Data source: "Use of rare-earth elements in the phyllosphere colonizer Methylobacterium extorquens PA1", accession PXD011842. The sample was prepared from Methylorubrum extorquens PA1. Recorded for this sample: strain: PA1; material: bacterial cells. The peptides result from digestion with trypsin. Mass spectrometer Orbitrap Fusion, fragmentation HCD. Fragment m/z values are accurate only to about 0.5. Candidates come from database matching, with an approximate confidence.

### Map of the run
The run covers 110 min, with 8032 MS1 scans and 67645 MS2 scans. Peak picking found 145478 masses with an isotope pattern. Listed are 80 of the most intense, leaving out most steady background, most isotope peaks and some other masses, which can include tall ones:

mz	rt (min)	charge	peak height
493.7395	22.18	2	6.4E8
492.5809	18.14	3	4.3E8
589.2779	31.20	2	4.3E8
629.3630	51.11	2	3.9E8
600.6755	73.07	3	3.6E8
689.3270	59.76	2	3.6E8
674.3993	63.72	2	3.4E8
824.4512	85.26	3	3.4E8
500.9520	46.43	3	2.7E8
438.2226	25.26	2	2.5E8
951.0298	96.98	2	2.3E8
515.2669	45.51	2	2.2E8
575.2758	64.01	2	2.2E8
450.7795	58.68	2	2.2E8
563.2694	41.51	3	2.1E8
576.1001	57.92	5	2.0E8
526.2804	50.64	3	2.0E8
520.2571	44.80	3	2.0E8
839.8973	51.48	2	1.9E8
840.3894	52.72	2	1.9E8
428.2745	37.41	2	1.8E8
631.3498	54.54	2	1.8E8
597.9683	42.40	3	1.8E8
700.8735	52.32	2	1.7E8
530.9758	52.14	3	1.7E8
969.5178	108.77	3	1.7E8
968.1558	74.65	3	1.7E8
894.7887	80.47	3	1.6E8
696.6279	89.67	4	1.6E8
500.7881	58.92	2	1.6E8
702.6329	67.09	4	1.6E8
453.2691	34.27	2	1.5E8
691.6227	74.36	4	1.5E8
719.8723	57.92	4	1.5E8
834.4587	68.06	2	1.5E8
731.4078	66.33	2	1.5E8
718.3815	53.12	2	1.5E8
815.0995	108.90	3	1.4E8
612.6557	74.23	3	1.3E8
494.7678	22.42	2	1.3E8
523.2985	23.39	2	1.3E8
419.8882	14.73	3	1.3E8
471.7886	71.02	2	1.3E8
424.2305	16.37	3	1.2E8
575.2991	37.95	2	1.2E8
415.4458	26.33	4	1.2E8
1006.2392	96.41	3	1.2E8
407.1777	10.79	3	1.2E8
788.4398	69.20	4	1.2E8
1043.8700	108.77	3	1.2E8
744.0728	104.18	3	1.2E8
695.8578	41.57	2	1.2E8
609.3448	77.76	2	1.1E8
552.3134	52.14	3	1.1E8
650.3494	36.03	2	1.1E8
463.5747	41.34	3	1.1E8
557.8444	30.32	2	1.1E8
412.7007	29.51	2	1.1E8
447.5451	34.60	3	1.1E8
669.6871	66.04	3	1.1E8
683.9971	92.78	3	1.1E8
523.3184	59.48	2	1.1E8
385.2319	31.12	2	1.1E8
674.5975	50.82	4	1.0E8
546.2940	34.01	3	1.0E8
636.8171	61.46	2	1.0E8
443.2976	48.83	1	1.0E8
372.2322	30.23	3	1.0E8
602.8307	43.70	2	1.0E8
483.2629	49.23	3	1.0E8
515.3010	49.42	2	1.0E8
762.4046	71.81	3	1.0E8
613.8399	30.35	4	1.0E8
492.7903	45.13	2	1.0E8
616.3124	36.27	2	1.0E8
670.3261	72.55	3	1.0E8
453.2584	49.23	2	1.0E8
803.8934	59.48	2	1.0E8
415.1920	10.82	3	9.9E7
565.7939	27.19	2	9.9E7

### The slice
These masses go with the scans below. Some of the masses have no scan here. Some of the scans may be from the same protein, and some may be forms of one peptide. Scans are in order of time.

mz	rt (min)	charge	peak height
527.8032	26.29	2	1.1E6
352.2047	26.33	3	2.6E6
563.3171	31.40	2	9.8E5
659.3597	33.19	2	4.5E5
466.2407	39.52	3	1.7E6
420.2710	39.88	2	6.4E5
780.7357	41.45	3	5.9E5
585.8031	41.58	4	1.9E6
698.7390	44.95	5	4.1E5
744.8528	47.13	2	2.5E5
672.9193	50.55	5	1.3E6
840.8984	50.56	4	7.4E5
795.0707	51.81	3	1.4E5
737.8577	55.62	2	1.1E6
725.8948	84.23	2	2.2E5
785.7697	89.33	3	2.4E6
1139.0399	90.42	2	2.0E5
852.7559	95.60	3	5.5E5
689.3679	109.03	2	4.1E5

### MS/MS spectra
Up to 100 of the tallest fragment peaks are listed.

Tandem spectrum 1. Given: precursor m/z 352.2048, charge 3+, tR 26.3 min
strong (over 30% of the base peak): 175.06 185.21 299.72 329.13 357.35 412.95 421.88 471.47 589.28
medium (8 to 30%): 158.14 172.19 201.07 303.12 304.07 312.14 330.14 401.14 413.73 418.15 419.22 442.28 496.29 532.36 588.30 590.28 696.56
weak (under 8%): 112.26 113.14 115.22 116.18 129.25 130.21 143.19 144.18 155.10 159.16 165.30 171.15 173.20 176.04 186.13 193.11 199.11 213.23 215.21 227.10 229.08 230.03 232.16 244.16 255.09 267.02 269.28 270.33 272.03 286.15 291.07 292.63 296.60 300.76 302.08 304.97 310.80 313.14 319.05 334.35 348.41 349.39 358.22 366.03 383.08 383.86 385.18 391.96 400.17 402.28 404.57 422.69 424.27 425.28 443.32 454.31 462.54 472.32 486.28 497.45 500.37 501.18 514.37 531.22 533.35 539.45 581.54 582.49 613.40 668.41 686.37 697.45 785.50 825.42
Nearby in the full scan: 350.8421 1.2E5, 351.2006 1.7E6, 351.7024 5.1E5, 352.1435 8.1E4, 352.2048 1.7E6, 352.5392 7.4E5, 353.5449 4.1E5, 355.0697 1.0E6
Peak identities:
  175.06 y1+
  232.16 y2+
  329.13 y3+
  442.28 y4+
  299.72 y5++
  357.35 y6++
  421.88 y7++
  471.47 y8++
  613.40 b5+
  158.14 y1-NH3+
  312.14 y3-NH3+
  185.21 a2+
  443.32 y4+ isotope
Plausible peptides: {"LVEDRIPGR": 0.98}
From: Adenosine 5'-phosphosulfate reductase (cysH, B7L0Y1, Methylorubrum extorquens)

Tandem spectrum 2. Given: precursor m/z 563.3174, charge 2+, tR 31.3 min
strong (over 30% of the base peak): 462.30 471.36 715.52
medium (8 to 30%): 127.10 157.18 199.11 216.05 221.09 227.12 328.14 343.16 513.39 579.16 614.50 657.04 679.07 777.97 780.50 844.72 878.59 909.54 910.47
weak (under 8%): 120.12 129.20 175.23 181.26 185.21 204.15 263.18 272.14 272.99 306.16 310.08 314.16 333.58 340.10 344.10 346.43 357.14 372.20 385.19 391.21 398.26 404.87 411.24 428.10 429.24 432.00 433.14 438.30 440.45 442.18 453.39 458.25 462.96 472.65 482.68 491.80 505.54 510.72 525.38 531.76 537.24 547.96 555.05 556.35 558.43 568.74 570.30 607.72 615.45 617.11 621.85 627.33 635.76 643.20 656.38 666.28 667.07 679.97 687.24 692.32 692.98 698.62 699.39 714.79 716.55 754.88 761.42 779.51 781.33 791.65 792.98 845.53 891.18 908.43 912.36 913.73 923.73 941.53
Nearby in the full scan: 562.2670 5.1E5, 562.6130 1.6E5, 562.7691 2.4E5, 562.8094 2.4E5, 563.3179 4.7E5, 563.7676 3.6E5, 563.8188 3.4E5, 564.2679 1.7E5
Peak identities:
  175.23 y1+
  343.16 y3+
  513.39 y5+
  614.50 y6+
  715.52 y7+
  844.72 y8+
  941.53 y9+
  471.36 y9++
  185.21 b2+
  411.24 b4+
  462.30 y9-H2O++
  157.18 a2+ or y1-H2O+
  615.45 y6+ isotope
  716.55 y7+ isotope
  845.53 y8+ isotope
Plausible peptides: {"LAPETTAVPAR": 0.95}
From: Amidase (TK0001_5289, A0A2N9AX08, Methylorubrum extorquens)

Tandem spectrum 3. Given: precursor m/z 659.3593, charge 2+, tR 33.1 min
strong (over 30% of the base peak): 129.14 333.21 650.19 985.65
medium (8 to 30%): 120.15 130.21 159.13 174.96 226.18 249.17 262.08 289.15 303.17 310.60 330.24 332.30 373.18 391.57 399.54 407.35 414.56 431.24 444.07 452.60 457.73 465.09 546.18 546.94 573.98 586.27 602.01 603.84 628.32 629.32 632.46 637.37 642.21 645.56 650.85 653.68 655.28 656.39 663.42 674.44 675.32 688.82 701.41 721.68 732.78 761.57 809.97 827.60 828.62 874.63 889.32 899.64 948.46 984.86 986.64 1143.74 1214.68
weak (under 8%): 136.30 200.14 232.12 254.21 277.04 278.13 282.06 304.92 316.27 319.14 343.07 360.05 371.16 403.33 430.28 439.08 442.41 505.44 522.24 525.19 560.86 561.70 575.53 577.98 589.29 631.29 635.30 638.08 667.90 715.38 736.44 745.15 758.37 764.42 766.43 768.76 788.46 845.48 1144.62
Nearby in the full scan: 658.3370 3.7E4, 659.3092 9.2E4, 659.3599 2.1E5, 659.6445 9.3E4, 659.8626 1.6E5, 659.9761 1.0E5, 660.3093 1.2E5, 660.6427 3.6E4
Peak identities:
  174.96 y1+
  232.12 y2+
  333.21 y3+
  761.57 y7+
  874.63 y8+
  444.07 b4+
  985.65 b9+
  1143.74 b11+
  316.27 y3-NH3+
  430.28 y4-H2O+
  431.24 y4-NH3+
  650.19 parent-H2O++
  986.64 b9+ isotope
  1144.62 b11+ isotope
Plausible peptides: {"GRTEIVTLDTGR": 0.75}
From: Adenosine 5'-phosphosulfate reductase (cysH, B7L0Y1, Methylorubrum extorquens), if the peptide is right

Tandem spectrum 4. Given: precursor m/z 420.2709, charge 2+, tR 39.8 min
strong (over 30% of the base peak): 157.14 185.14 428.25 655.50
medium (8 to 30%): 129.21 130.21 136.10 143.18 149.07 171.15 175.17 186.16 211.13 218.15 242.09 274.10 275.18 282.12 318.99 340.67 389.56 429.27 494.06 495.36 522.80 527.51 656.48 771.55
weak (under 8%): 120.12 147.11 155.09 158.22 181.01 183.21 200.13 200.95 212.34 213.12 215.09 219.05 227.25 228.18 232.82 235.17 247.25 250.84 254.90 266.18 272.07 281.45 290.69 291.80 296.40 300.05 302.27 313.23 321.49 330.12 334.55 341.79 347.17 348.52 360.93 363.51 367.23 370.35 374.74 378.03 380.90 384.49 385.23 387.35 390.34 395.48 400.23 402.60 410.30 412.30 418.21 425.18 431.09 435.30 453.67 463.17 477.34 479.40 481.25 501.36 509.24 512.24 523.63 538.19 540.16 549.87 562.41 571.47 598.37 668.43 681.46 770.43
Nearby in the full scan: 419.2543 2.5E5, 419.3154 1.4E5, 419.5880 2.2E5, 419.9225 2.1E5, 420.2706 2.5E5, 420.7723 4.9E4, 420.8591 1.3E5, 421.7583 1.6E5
Peak identities:
  147.11 y1+
  218.15 y2+
  428.25 y4+
  598.37 y6+
  655.50 y7+
  185.14 b2+
  242.09 b3+
  412.30 b5+
  509.24 b6+
  200.13 y2-H2O+
  157.14 a2+
  429.27 y4+ isotope
  656.48 y7+ isotope
Plausible peptides: {"ALGAVPLAK": 0.99}
From: Amidase (TK0001_5289, A0A2N9AX08, Methylorubrum extorquens)

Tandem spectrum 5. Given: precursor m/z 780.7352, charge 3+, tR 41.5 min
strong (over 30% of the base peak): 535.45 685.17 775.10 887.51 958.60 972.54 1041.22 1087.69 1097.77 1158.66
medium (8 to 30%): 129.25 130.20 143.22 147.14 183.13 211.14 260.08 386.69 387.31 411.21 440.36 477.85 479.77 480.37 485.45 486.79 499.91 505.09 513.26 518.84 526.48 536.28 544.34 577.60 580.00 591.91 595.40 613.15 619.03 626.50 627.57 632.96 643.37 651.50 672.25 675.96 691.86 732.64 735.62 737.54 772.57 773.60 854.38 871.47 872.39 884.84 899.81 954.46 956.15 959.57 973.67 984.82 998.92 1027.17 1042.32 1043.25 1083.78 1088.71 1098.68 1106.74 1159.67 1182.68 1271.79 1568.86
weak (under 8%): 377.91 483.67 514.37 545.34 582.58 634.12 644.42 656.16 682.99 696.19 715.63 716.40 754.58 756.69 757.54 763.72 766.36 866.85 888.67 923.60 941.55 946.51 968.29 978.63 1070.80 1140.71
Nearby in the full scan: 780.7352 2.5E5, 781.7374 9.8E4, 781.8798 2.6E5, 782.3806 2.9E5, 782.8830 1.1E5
Peak identities:
  147.14 y1+
  772.57 y7+
  887.51 y8+
  958.60 y9+
  1087.69 y10+
  544.34 y10++
  1158.66 y11+
  580.00 y11++
  1271.79 y12+
  685.17 y13++
  735.62 y14++
  1106.74 y21++
  871.47 b9+
  972.54 b10+
  486.79 b10++
  535.45 b11++
  1182.68 b12+
  591.91 b12++
  691.86 b14++
  1568.86 b16+
  956.15 b19++
  984.82 b20++
  1041.22 b21++
  1097.77 b22++
  626.50 y6-NH3+
  754.58 y7-H2O+
  941.55 y9-NH3+
  1140.71 y11-H2O+
  675.96 y13-H2O++
  954.46 b10-H2O+
  526.48 b11-H2O++
  682.99 b14-H2O++
  627.57 b13++ or y12-H2O++
  775.10 parent-H2O+++
  773.60 y7+ isotope
  872.39 b9+ isotope
  888.67 y8+ isotope
  959.57 y9+ isotope
  973.67 b10+ isotope
  1088.71 y10+ isotope
  1159.67 y11+ isotope
Plausible peptides: {"AGQSANRADTPLAEADEGRGLIK": 0.99}
From: Adenosine 5'-phosphosulfate reductase (cysH, B7L0Y1, Methylorubrum extorquens)

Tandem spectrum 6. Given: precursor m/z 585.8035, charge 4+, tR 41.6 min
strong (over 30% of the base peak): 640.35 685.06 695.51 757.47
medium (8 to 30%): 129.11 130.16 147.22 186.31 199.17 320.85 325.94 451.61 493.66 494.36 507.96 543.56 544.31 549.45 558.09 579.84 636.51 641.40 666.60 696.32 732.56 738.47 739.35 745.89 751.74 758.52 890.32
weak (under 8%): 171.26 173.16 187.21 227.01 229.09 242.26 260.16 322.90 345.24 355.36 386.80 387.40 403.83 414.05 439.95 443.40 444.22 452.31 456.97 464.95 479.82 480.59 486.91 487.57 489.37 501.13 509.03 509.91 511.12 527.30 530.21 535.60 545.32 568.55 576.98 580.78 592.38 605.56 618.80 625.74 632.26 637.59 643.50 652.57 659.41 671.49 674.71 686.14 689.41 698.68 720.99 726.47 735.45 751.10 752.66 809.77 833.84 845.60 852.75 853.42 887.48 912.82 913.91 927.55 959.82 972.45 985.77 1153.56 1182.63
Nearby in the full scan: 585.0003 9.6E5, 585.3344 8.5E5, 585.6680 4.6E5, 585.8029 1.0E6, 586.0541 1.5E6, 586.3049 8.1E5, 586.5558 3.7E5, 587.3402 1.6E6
The same neutral mass as scan 5, at another charge and at about the same time. Recurring here: that scan's b10+, b12+, y1+, y8+, y10++, y11++, y13++ and y14++.
Peak identities:
  147.22 y1+
  260.16 y2+
  643.50 y6+
  887.48 y8+
  544.31 y10++
  579.84 y11++
  636.51 y12++
  685.06 y13++
  735.45 y14++
  666.60 y19+++
  695.51 y20+++
  757.47 y22+++
  972.45 b10+
  1182.63 b12+
  853.42 b9-H2O+
  738.47 b8-H2O+ or y21+++
Plausible peptides: {"AGQSANRADTPLAEADEGRGLIK": 0.99}
From: Adenosine 5'-phosphosulfate reductase (cysH, B7L0Y1, Methylorubrum extorquens)

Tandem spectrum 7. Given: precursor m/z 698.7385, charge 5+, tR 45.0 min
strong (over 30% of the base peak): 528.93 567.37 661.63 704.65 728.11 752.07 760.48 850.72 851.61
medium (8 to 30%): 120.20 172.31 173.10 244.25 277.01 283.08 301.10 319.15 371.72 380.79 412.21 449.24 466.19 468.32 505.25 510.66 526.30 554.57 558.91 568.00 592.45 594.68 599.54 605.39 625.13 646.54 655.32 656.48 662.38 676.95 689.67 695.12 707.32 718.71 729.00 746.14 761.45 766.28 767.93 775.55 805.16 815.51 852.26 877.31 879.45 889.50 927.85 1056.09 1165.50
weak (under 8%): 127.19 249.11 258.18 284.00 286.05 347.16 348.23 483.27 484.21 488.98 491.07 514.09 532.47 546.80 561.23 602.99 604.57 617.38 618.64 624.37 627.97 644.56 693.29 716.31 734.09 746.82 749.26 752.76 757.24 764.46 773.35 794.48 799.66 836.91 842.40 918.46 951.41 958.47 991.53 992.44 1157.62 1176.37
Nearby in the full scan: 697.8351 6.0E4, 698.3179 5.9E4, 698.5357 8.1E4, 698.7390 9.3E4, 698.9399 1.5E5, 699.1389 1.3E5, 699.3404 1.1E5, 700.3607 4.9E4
Peak identities:
  505.25 y5+
  592.45 y6+
  760.48 y8+
  380.79 y8++
  889.50 y9+
  1165.50 y11+
  258.18 b2+
  850.72 b15++
  927.85 b17++
  991.53 b18++
  661.63 b18+++
  1056.09 b19++
  704.65 b19+++
  728.11 b20+++
  752.07 b21+++
  775.55 b22+++
  707.32 b6-H2O+
  958.47 b8-NH3+
  695.12 parent-H2O^5
  120.20 immonium F
Plausible peptides: {"KEC(+57.02)GLHLHRPEGDVAPGQEAAAFEEPASAATSR selected as M+1": 0.90}
From: Adenosine 5'-phosphosulfate reductase (cysH, B7L0Y1, Methylorubrum extorquens)

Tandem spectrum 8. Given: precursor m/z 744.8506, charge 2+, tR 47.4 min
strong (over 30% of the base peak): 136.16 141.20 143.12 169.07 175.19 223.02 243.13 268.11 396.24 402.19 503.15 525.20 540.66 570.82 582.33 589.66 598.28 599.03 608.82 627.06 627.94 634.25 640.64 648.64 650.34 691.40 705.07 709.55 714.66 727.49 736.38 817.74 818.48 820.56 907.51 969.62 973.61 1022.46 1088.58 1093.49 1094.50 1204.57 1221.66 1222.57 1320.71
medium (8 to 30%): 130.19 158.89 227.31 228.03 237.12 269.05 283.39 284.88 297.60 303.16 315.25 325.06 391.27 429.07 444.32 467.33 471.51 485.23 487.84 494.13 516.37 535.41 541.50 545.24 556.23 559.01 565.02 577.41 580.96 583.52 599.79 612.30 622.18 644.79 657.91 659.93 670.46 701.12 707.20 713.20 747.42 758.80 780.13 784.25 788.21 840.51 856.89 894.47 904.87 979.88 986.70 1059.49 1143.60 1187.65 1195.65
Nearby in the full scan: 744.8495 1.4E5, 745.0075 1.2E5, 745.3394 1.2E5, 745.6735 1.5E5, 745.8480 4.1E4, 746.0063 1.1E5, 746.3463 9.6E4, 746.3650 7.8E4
Peak identities:
  175.19 y1+
  503.15 y4+
  634.25 y5+
  691.40 y6+
  820.56 y7+
  907.51 y8+
  1022.46 y9+
  1093.49 y10+
  1221.66 y11+
  1320.71 y12+
  709.55 y13++
  169.07 b2+
  268.11 b3+
  396.24 b4+
  467.33 b5+
  582.33 b6+
  485.23 y4-H2O+
  141.20 a2+
  158.89 immonium W
  1094.50 y10+ isotope
  1222.57 y11+ isotope
Plausible peptides: {"APVQADSEGMWAAR": 0.99}
From: Sugar O-methyltransferase (KEC54_00710, A0AAX3WFF9, Methylorubrum extorquens)

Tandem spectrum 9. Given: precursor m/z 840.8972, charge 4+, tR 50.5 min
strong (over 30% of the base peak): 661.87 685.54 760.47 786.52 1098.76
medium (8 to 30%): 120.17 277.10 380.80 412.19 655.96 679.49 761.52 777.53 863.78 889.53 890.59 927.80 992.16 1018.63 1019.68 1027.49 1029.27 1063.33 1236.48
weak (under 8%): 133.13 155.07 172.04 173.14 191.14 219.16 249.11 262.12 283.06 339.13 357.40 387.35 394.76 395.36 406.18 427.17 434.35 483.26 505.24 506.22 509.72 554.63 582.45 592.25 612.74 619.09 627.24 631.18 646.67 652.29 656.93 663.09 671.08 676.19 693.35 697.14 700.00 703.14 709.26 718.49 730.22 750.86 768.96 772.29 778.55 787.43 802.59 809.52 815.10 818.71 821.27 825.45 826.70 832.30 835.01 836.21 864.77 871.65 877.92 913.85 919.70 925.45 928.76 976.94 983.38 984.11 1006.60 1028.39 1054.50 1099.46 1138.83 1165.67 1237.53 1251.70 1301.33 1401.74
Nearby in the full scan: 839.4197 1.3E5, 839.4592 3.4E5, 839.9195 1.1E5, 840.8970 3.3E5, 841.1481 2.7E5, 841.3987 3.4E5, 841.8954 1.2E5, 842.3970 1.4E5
Peak identities:
  434.35 y4+
  505.24 y5+
  592.25 y6+
  760.47 y8+
  380.80 y8++
  889.53 y9+
  1018.63 y10+
  1165.67 y11+
  1401.74 b12+
  786.52 b14++
  863.78 b16++
  927.80 b17++
  992.16 b18++
  661.87 b18+++
  1027.49 b19++
  685.54 b19+++
  1063.33 b20++
  1098.76 b21++
  1301.33 b24++
  1029.27 y21-H2O++
  777.53 b14-H2O++
  1236.48 y12+ or b23++
  120.17 immonium F
  761.52 y8+ isotope
  890.59 y9+ isotope
  1019.68 y10+ isotope
Plausible peptides: {"EC(+57.02)GLHLHRPEGDVAPGQEAAAFEEPASAATSR": 0.99}
From: Adenosine 5'-phosphosulfate reductase (cysH, B7L0Y1, Methylorubrum extorquens)

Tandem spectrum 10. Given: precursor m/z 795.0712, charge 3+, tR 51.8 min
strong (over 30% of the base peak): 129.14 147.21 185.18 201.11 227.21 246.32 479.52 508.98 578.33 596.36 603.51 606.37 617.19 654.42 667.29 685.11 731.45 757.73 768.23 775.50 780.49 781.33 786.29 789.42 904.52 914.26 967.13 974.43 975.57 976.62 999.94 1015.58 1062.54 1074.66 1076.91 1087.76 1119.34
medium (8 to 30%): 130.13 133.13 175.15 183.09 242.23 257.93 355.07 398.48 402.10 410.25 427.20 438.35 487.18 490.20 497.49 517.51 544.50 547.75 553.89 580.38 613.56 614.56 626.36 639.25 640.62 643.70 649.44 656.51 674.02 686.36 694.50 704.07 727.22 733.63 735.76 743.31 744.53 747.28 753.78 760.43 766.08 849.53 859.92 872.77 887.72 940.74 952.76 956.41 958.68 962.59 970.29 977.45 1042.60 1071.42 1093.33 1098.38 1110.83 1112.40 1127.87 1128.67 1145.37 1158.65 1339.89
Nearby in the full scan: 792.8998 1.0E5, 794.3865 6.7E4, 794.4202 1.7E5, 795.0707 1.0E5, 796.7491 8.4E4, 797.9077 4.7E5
Peak identities: nothing assigned
Plausible peptides: no reliable match

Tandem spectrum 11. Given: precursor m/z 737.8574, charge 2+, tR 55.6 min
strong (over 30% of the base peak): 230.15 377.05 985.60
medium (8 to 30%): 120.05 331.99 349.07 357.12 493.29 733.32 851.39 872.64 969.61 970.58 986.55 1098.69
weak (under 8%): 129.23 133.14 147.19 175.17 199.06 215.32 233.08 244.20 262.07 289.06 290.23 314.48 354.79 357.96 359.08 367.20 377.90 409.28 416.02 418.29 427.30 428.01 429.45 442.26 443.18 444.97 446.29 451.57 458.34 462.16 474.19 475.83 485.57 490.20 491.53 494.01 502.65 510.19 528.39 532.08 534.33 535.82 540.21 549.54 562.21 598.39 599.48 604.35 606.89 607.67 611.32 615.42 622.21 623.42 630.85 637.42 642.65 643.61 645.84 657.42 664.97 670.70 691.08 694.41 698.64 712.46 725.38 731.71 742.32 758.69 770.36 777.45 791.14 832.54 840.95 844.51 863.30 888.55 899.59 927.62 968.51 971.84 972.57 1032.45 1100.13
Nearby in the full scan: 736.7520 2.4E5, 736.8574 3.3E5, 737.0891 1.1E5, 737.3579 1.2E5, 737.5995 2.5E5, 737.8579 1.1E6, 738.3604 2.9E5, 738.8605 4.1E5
Peak identities:
  175.17 y1+
  290.23 y2+
  427.30 y3+
  540.21 y4+
  611.32 y5+
  725.38 y6+
  888.55 y7+
  985.60 y8+
  493.29 y8++
  1098.69 y9+
  230.15 b2+
  377.05 b3+
  490.20 b4+
  968.51 y8-NH3+
  359.08 b3-H2O+
  733.32 b6-NH3+
  349.07 a3+
  120.05 immonium F
  377.90 b3+ isotope
  986.55 y8+ isotope
Plausible peptides: {"DNFIPYNALHDR": 0.99}
From: Adenosine 5'-phosphosulfate reductase (cysH, B7L0Y1, Methylorubrum extorquens)

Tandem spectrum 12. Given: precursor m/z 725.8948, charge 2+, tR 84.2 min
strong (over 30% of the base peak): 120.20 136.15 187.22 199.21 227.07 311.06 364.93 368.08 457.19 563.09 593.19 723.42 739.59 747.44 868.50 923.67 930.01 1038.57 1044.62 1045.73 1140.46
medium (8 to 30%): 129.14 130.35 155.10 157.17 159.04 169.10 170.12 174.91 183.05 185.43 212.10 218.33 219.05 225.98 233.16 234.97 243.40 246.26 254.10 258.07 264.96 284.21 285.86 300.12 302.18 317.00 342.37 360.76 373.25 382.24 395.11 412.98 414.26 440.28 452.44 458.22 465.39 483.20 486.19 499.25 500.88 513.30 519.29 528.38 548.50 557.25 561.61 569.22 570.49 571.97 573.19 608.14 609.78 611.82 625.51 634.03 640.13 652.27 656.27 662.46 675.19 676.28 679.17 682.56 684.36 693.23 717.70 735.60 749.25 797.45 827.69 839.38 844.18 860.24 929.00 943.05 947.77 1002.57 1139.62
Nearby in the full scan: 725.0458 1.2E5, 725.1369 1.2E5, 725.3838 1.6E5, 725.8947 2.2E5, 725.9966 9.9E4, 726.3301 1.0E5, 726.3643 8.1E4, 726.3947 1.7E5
Peak identities:
  218.33 y2+
  452.44 y4+
  652.27 y6+
  739.59 y7+
  923.67 y9+
  1038.57 y10+
  227.07 b2+
  342.37 b3+
  528.38 b5+
  129.14 y1-H2O+
  395.11 b4-H2O+
  868.50 b9-H2O+
  199.21 a2+
  120.20 immonium F
Plausible peptides: {"LLDADALSSLSFAK": 0.99}
From: Alpha-2-macroglobulin domain protein (Mchl_1670, B7KTK6, Methylorubrum extorquens)

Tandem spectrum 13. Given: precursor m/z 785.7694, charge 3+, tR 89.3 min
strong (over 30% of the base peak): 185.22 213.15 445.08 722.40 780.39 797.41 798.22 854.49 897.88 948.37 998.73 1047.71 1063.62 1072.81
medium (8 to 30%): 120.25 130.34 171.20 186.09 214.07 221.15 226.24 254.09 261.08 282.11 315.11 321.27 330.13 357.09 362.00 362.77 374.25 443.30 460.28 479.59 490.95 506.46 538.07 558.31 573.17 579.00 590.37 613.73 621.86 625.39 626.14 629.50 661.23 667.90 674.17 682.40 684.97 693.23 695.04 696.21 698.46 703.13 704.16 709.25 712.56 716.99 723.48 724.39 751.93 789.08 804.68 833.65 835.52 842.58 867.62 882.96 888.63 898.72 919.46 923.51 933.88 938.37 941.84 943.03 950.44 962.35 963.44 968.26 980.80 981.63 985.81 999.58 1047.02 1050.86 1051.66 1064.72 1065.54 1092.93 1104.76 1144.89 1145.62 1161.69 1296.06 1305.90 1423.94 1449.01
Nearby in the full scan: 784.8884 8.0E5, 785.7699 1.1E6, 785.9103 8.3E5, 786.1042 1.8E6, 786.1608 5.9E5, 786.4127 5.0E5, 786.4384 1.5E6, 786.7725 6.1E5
Peak identities:
  261.08 y2+
  374.25 y3+
  445.08 y4+
  558.31 y5+
  629.50 y6+
  867.62 y8+
  490.95 y9++
  1051.66 y10+
  590.37 y11++
  712.56 y13++
  797.41 y15++
  897.88 y17++
  948.37 y18++
  998.73 y19++
  213.15 b2+
  443.30 b4-H2O+
  185.22 a2+
Plausible peptides: {"LVFTTSLGIEDQALTHALALNK": 0.99}
From: Adenosine 5'-phosphosulfate reductase (cysH, B7L0Y1, Methylorubrum extorquens)

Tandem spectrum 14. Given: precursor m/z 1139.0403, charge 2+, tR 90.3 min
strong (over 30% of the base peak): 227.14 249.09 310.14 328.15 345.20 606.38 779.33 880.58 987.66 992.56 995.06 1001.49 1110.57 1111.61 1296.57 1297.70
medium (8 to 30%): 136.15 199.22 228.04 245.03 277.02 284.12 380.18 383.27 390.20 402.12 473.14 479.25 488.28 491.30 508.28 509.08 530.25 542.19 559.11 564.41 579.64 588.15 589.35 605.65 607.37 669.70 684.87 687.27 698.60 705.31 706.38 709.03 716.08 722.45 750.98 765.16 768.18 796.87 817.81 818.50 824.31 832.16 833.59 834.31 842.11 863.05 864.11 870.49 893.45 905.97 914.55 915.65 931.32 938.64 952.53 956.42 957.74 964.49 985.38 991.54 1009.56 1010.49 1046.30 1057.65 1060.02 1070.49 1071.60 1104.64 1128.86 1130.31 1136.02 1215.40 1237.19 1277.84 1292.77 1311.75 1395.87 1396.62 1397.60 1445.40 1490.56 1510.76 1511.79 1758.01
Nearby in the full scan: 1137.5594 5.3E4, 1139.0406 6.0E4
Peak identities:
  345.20 y3+
  508.28 y4+
  779.33 y7+
  880.58 y8+
  1009.56 y9+
  1110.57 y10+
  1296.57 y11+
  698.60 y12++
  1510.76 y13+
  952.53 y16++
  277.02 b2+
  328.15 y3-NH3+
  249.09 a2+
  1130.31 parent-H2O++
  136.15 immonium Y
  1111.61 y10+ isotope
  1511.79 y13+ isotope
Plausible peptides: {"LYPETYDVWTETEAAYGIR": 0.99}
From: Adenosine 5'-phosphosulfate reductase (cysH, B7L0Y1, Methylorubrum extorquens)

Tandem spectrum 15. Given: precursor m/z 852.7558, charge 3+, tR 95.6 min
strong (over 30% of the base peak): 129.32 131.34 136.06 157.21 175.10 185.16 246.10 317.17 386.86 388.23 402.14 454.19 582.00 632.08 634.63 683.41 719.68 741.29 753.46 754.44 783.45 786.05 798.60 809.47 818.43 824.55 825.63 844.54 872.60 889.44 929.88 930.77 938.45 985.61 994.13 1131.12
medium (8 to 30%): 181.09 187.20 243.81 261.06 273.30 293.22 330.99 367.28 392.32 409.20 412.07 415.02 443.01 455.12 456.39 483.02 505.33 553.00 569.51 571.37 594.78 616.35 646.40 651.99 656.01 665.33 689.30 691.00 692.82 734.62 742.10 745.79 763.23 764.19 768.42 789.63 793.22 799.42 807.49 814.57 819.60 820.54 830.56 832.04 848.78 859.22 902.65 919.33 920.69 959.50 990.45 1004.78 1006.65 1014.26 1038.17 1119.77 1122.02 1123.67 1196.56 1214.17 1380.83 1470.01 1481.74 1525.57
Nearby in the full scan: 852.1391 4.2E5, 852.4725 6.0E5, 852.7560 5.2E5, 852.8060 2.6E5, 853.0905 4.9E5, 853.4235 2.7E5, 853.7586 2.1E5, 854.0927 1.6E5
Peak identities:
  175.10 y1+
  246.10 y2+
  317.17 y3+
  454.19 y4+
  753.46 y7+
  824.55 y8+
  1123.67 y11+
  691.00 y14++
  734.62 y15++
  798.60 y17++
  929.88 y19++
  185.16 b2+
  571.37 b5+
  902.65 b18++
  665.33 y6-NH3+
  985.61 b20-H2O++
  157.21 a2+
  754.44 y7+ isotope
  825.63 y8+ isotope
Plausible peptides: {"LALC(+57.02)LQDFAGSADADALAALDHAAR": 0.99}
From: Amidase (TK0001_5289, A0A2N9AX08, Methylorubrum extorquens)

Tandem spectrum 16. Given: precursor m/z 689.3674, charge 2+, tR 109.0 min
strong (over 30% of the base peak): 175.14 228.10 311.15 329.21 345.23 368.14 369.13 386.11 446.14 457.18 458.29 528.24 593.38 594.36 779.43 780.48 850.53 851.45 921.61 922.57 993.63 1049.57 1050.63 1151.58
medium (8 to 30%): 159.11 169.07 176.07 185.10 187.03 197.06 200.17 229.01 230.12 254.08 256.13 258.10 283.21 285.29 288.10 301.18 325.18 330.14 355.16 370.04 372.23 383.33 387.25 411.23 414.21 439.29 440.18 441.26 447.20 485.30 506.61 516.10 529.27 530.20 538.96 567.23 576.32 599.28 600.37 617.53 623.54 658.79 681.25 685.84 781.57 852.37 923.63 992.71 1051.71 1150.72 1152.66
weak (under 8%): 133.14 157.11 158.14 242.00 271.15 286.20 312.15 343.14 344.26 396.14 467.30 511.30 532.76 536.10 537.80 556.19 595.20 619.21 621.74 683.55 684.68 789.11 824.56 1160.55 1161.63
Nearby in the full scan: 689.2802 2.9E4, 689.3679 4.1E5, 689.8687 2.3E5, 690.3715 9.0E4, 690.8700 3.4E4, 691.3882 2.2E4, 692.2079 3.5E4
Peak identities:
  175.14 y1+
  288.10 y2+
  345.23 y3+
  446.14 y4+
  593.38 y5+
  779.43 y6+
  850.53 y7+
  921.61 y8+
  1049.57 y10+
  1150.72 y11+
  228.10 b2+
  329.21 b3+
  386.11 b4+
  457.18 b5+
  528.24 b6+
  599.28 b7+
  157.11 y1-H2O+
  158.14 y1-NH3+
  271.15 y2-NH3+
  311.15 b3-H2O+
  368.14 b4-H2O+
  439.29 b5-H2O+
  511.30 b6-NH3+
  200.17 a2+
  301.18 a3+
  159.11 immonium W
  369.13 b4-H2O+ isotope
  387.25 b4+ isotope
  458.29 b5+ isotope
  529.27 b6+ isotope
  922.57 y8+ isotope
Plausible peptides: {"(+43.01)-ALTGAAAWFTGLR": 0.90}
From: Adenosine 5'-phosphosulfate reductase (cysH, B7L0Y1, Methylorubrum extorquens)

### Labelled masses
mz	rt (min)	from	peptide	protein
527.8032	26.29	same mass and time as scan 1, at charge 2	LVEDRIPGR	cysH
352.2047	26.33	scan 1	LVEDRIPGR	cysH
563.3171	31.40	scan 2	LAPETTAVPAR	Amidase (A0A2N9AX08)
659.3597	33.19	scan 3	GRTEIVTLDTGR (uncertain)	cysH, if the peptide is right
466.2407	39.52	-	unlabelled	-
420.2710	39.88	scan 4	ALGAVPLAK	Amidase (A0A2N9AX08)
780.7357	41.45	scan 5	AGQSANRADTPLAEADEGRGLIK	cysH
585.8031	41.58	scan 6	AGQSANRADTPLAEADEGRGLIK	cysH
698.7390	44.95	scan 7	KEC(+57.02)GLHLHRPEGDVAPGQEAAAFEEPASAATSR selected as M+1	cysH
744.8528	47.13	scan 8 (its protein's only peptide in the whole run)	APVQADSEGMWAAR	Sugar O-methyltransferase (A0AAX3WFF9) (rests on one peptide)
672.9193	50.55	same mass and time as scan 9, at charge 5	EC(+57.02)GLHLHRPEGDVAPGQEAAAFEEPASAATSR	cysH
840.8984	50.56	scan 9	EC(+57.02)GLHLHRPEGDVAPGQEAAAFEEPASAATSR	cysH
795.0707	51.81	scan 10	unlabelled	-
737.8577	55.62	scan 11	DNFIPYNALHDR	cysH
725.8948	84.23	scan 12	LLDADALSSLSFAK	Alpha-2-macroglobulin domain protein (B7KTK6)
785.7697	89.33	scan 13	LVFTTSLGIEDQALTHALALNK	cysH
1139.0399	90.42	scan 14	LYPETYDVWTETEAAYGIR	cysH
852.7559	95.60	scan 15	LALC(+57.02)LQDFAGSADADALAALDHAAR	Amidase (A0A2N9AX08)
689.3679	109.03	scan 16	(+43.01)-ALTGAAAWFTGLR	cysH

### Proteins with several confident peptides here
- Scans 1, 5, 6, 7, 9, 11, 13, 14 and 16: 8 peptides of Adenosine 5'-phosphosulfate reductase (cysH, B7L0Y1, Methylorubrum extorquens). These scans cover residues 27-57, 70-88, 133-168, 186-197 and 230-262 of its 269 residues. Scan 3 may belong here too.
- Scans 2, 4 and 15: 3 peptides of Amidase (TK0001_5289, A0A2N9AX08, Methylorubrum extorquens). These scans cover residues 44-54, 99-107 and 226-250 of its 413 residues.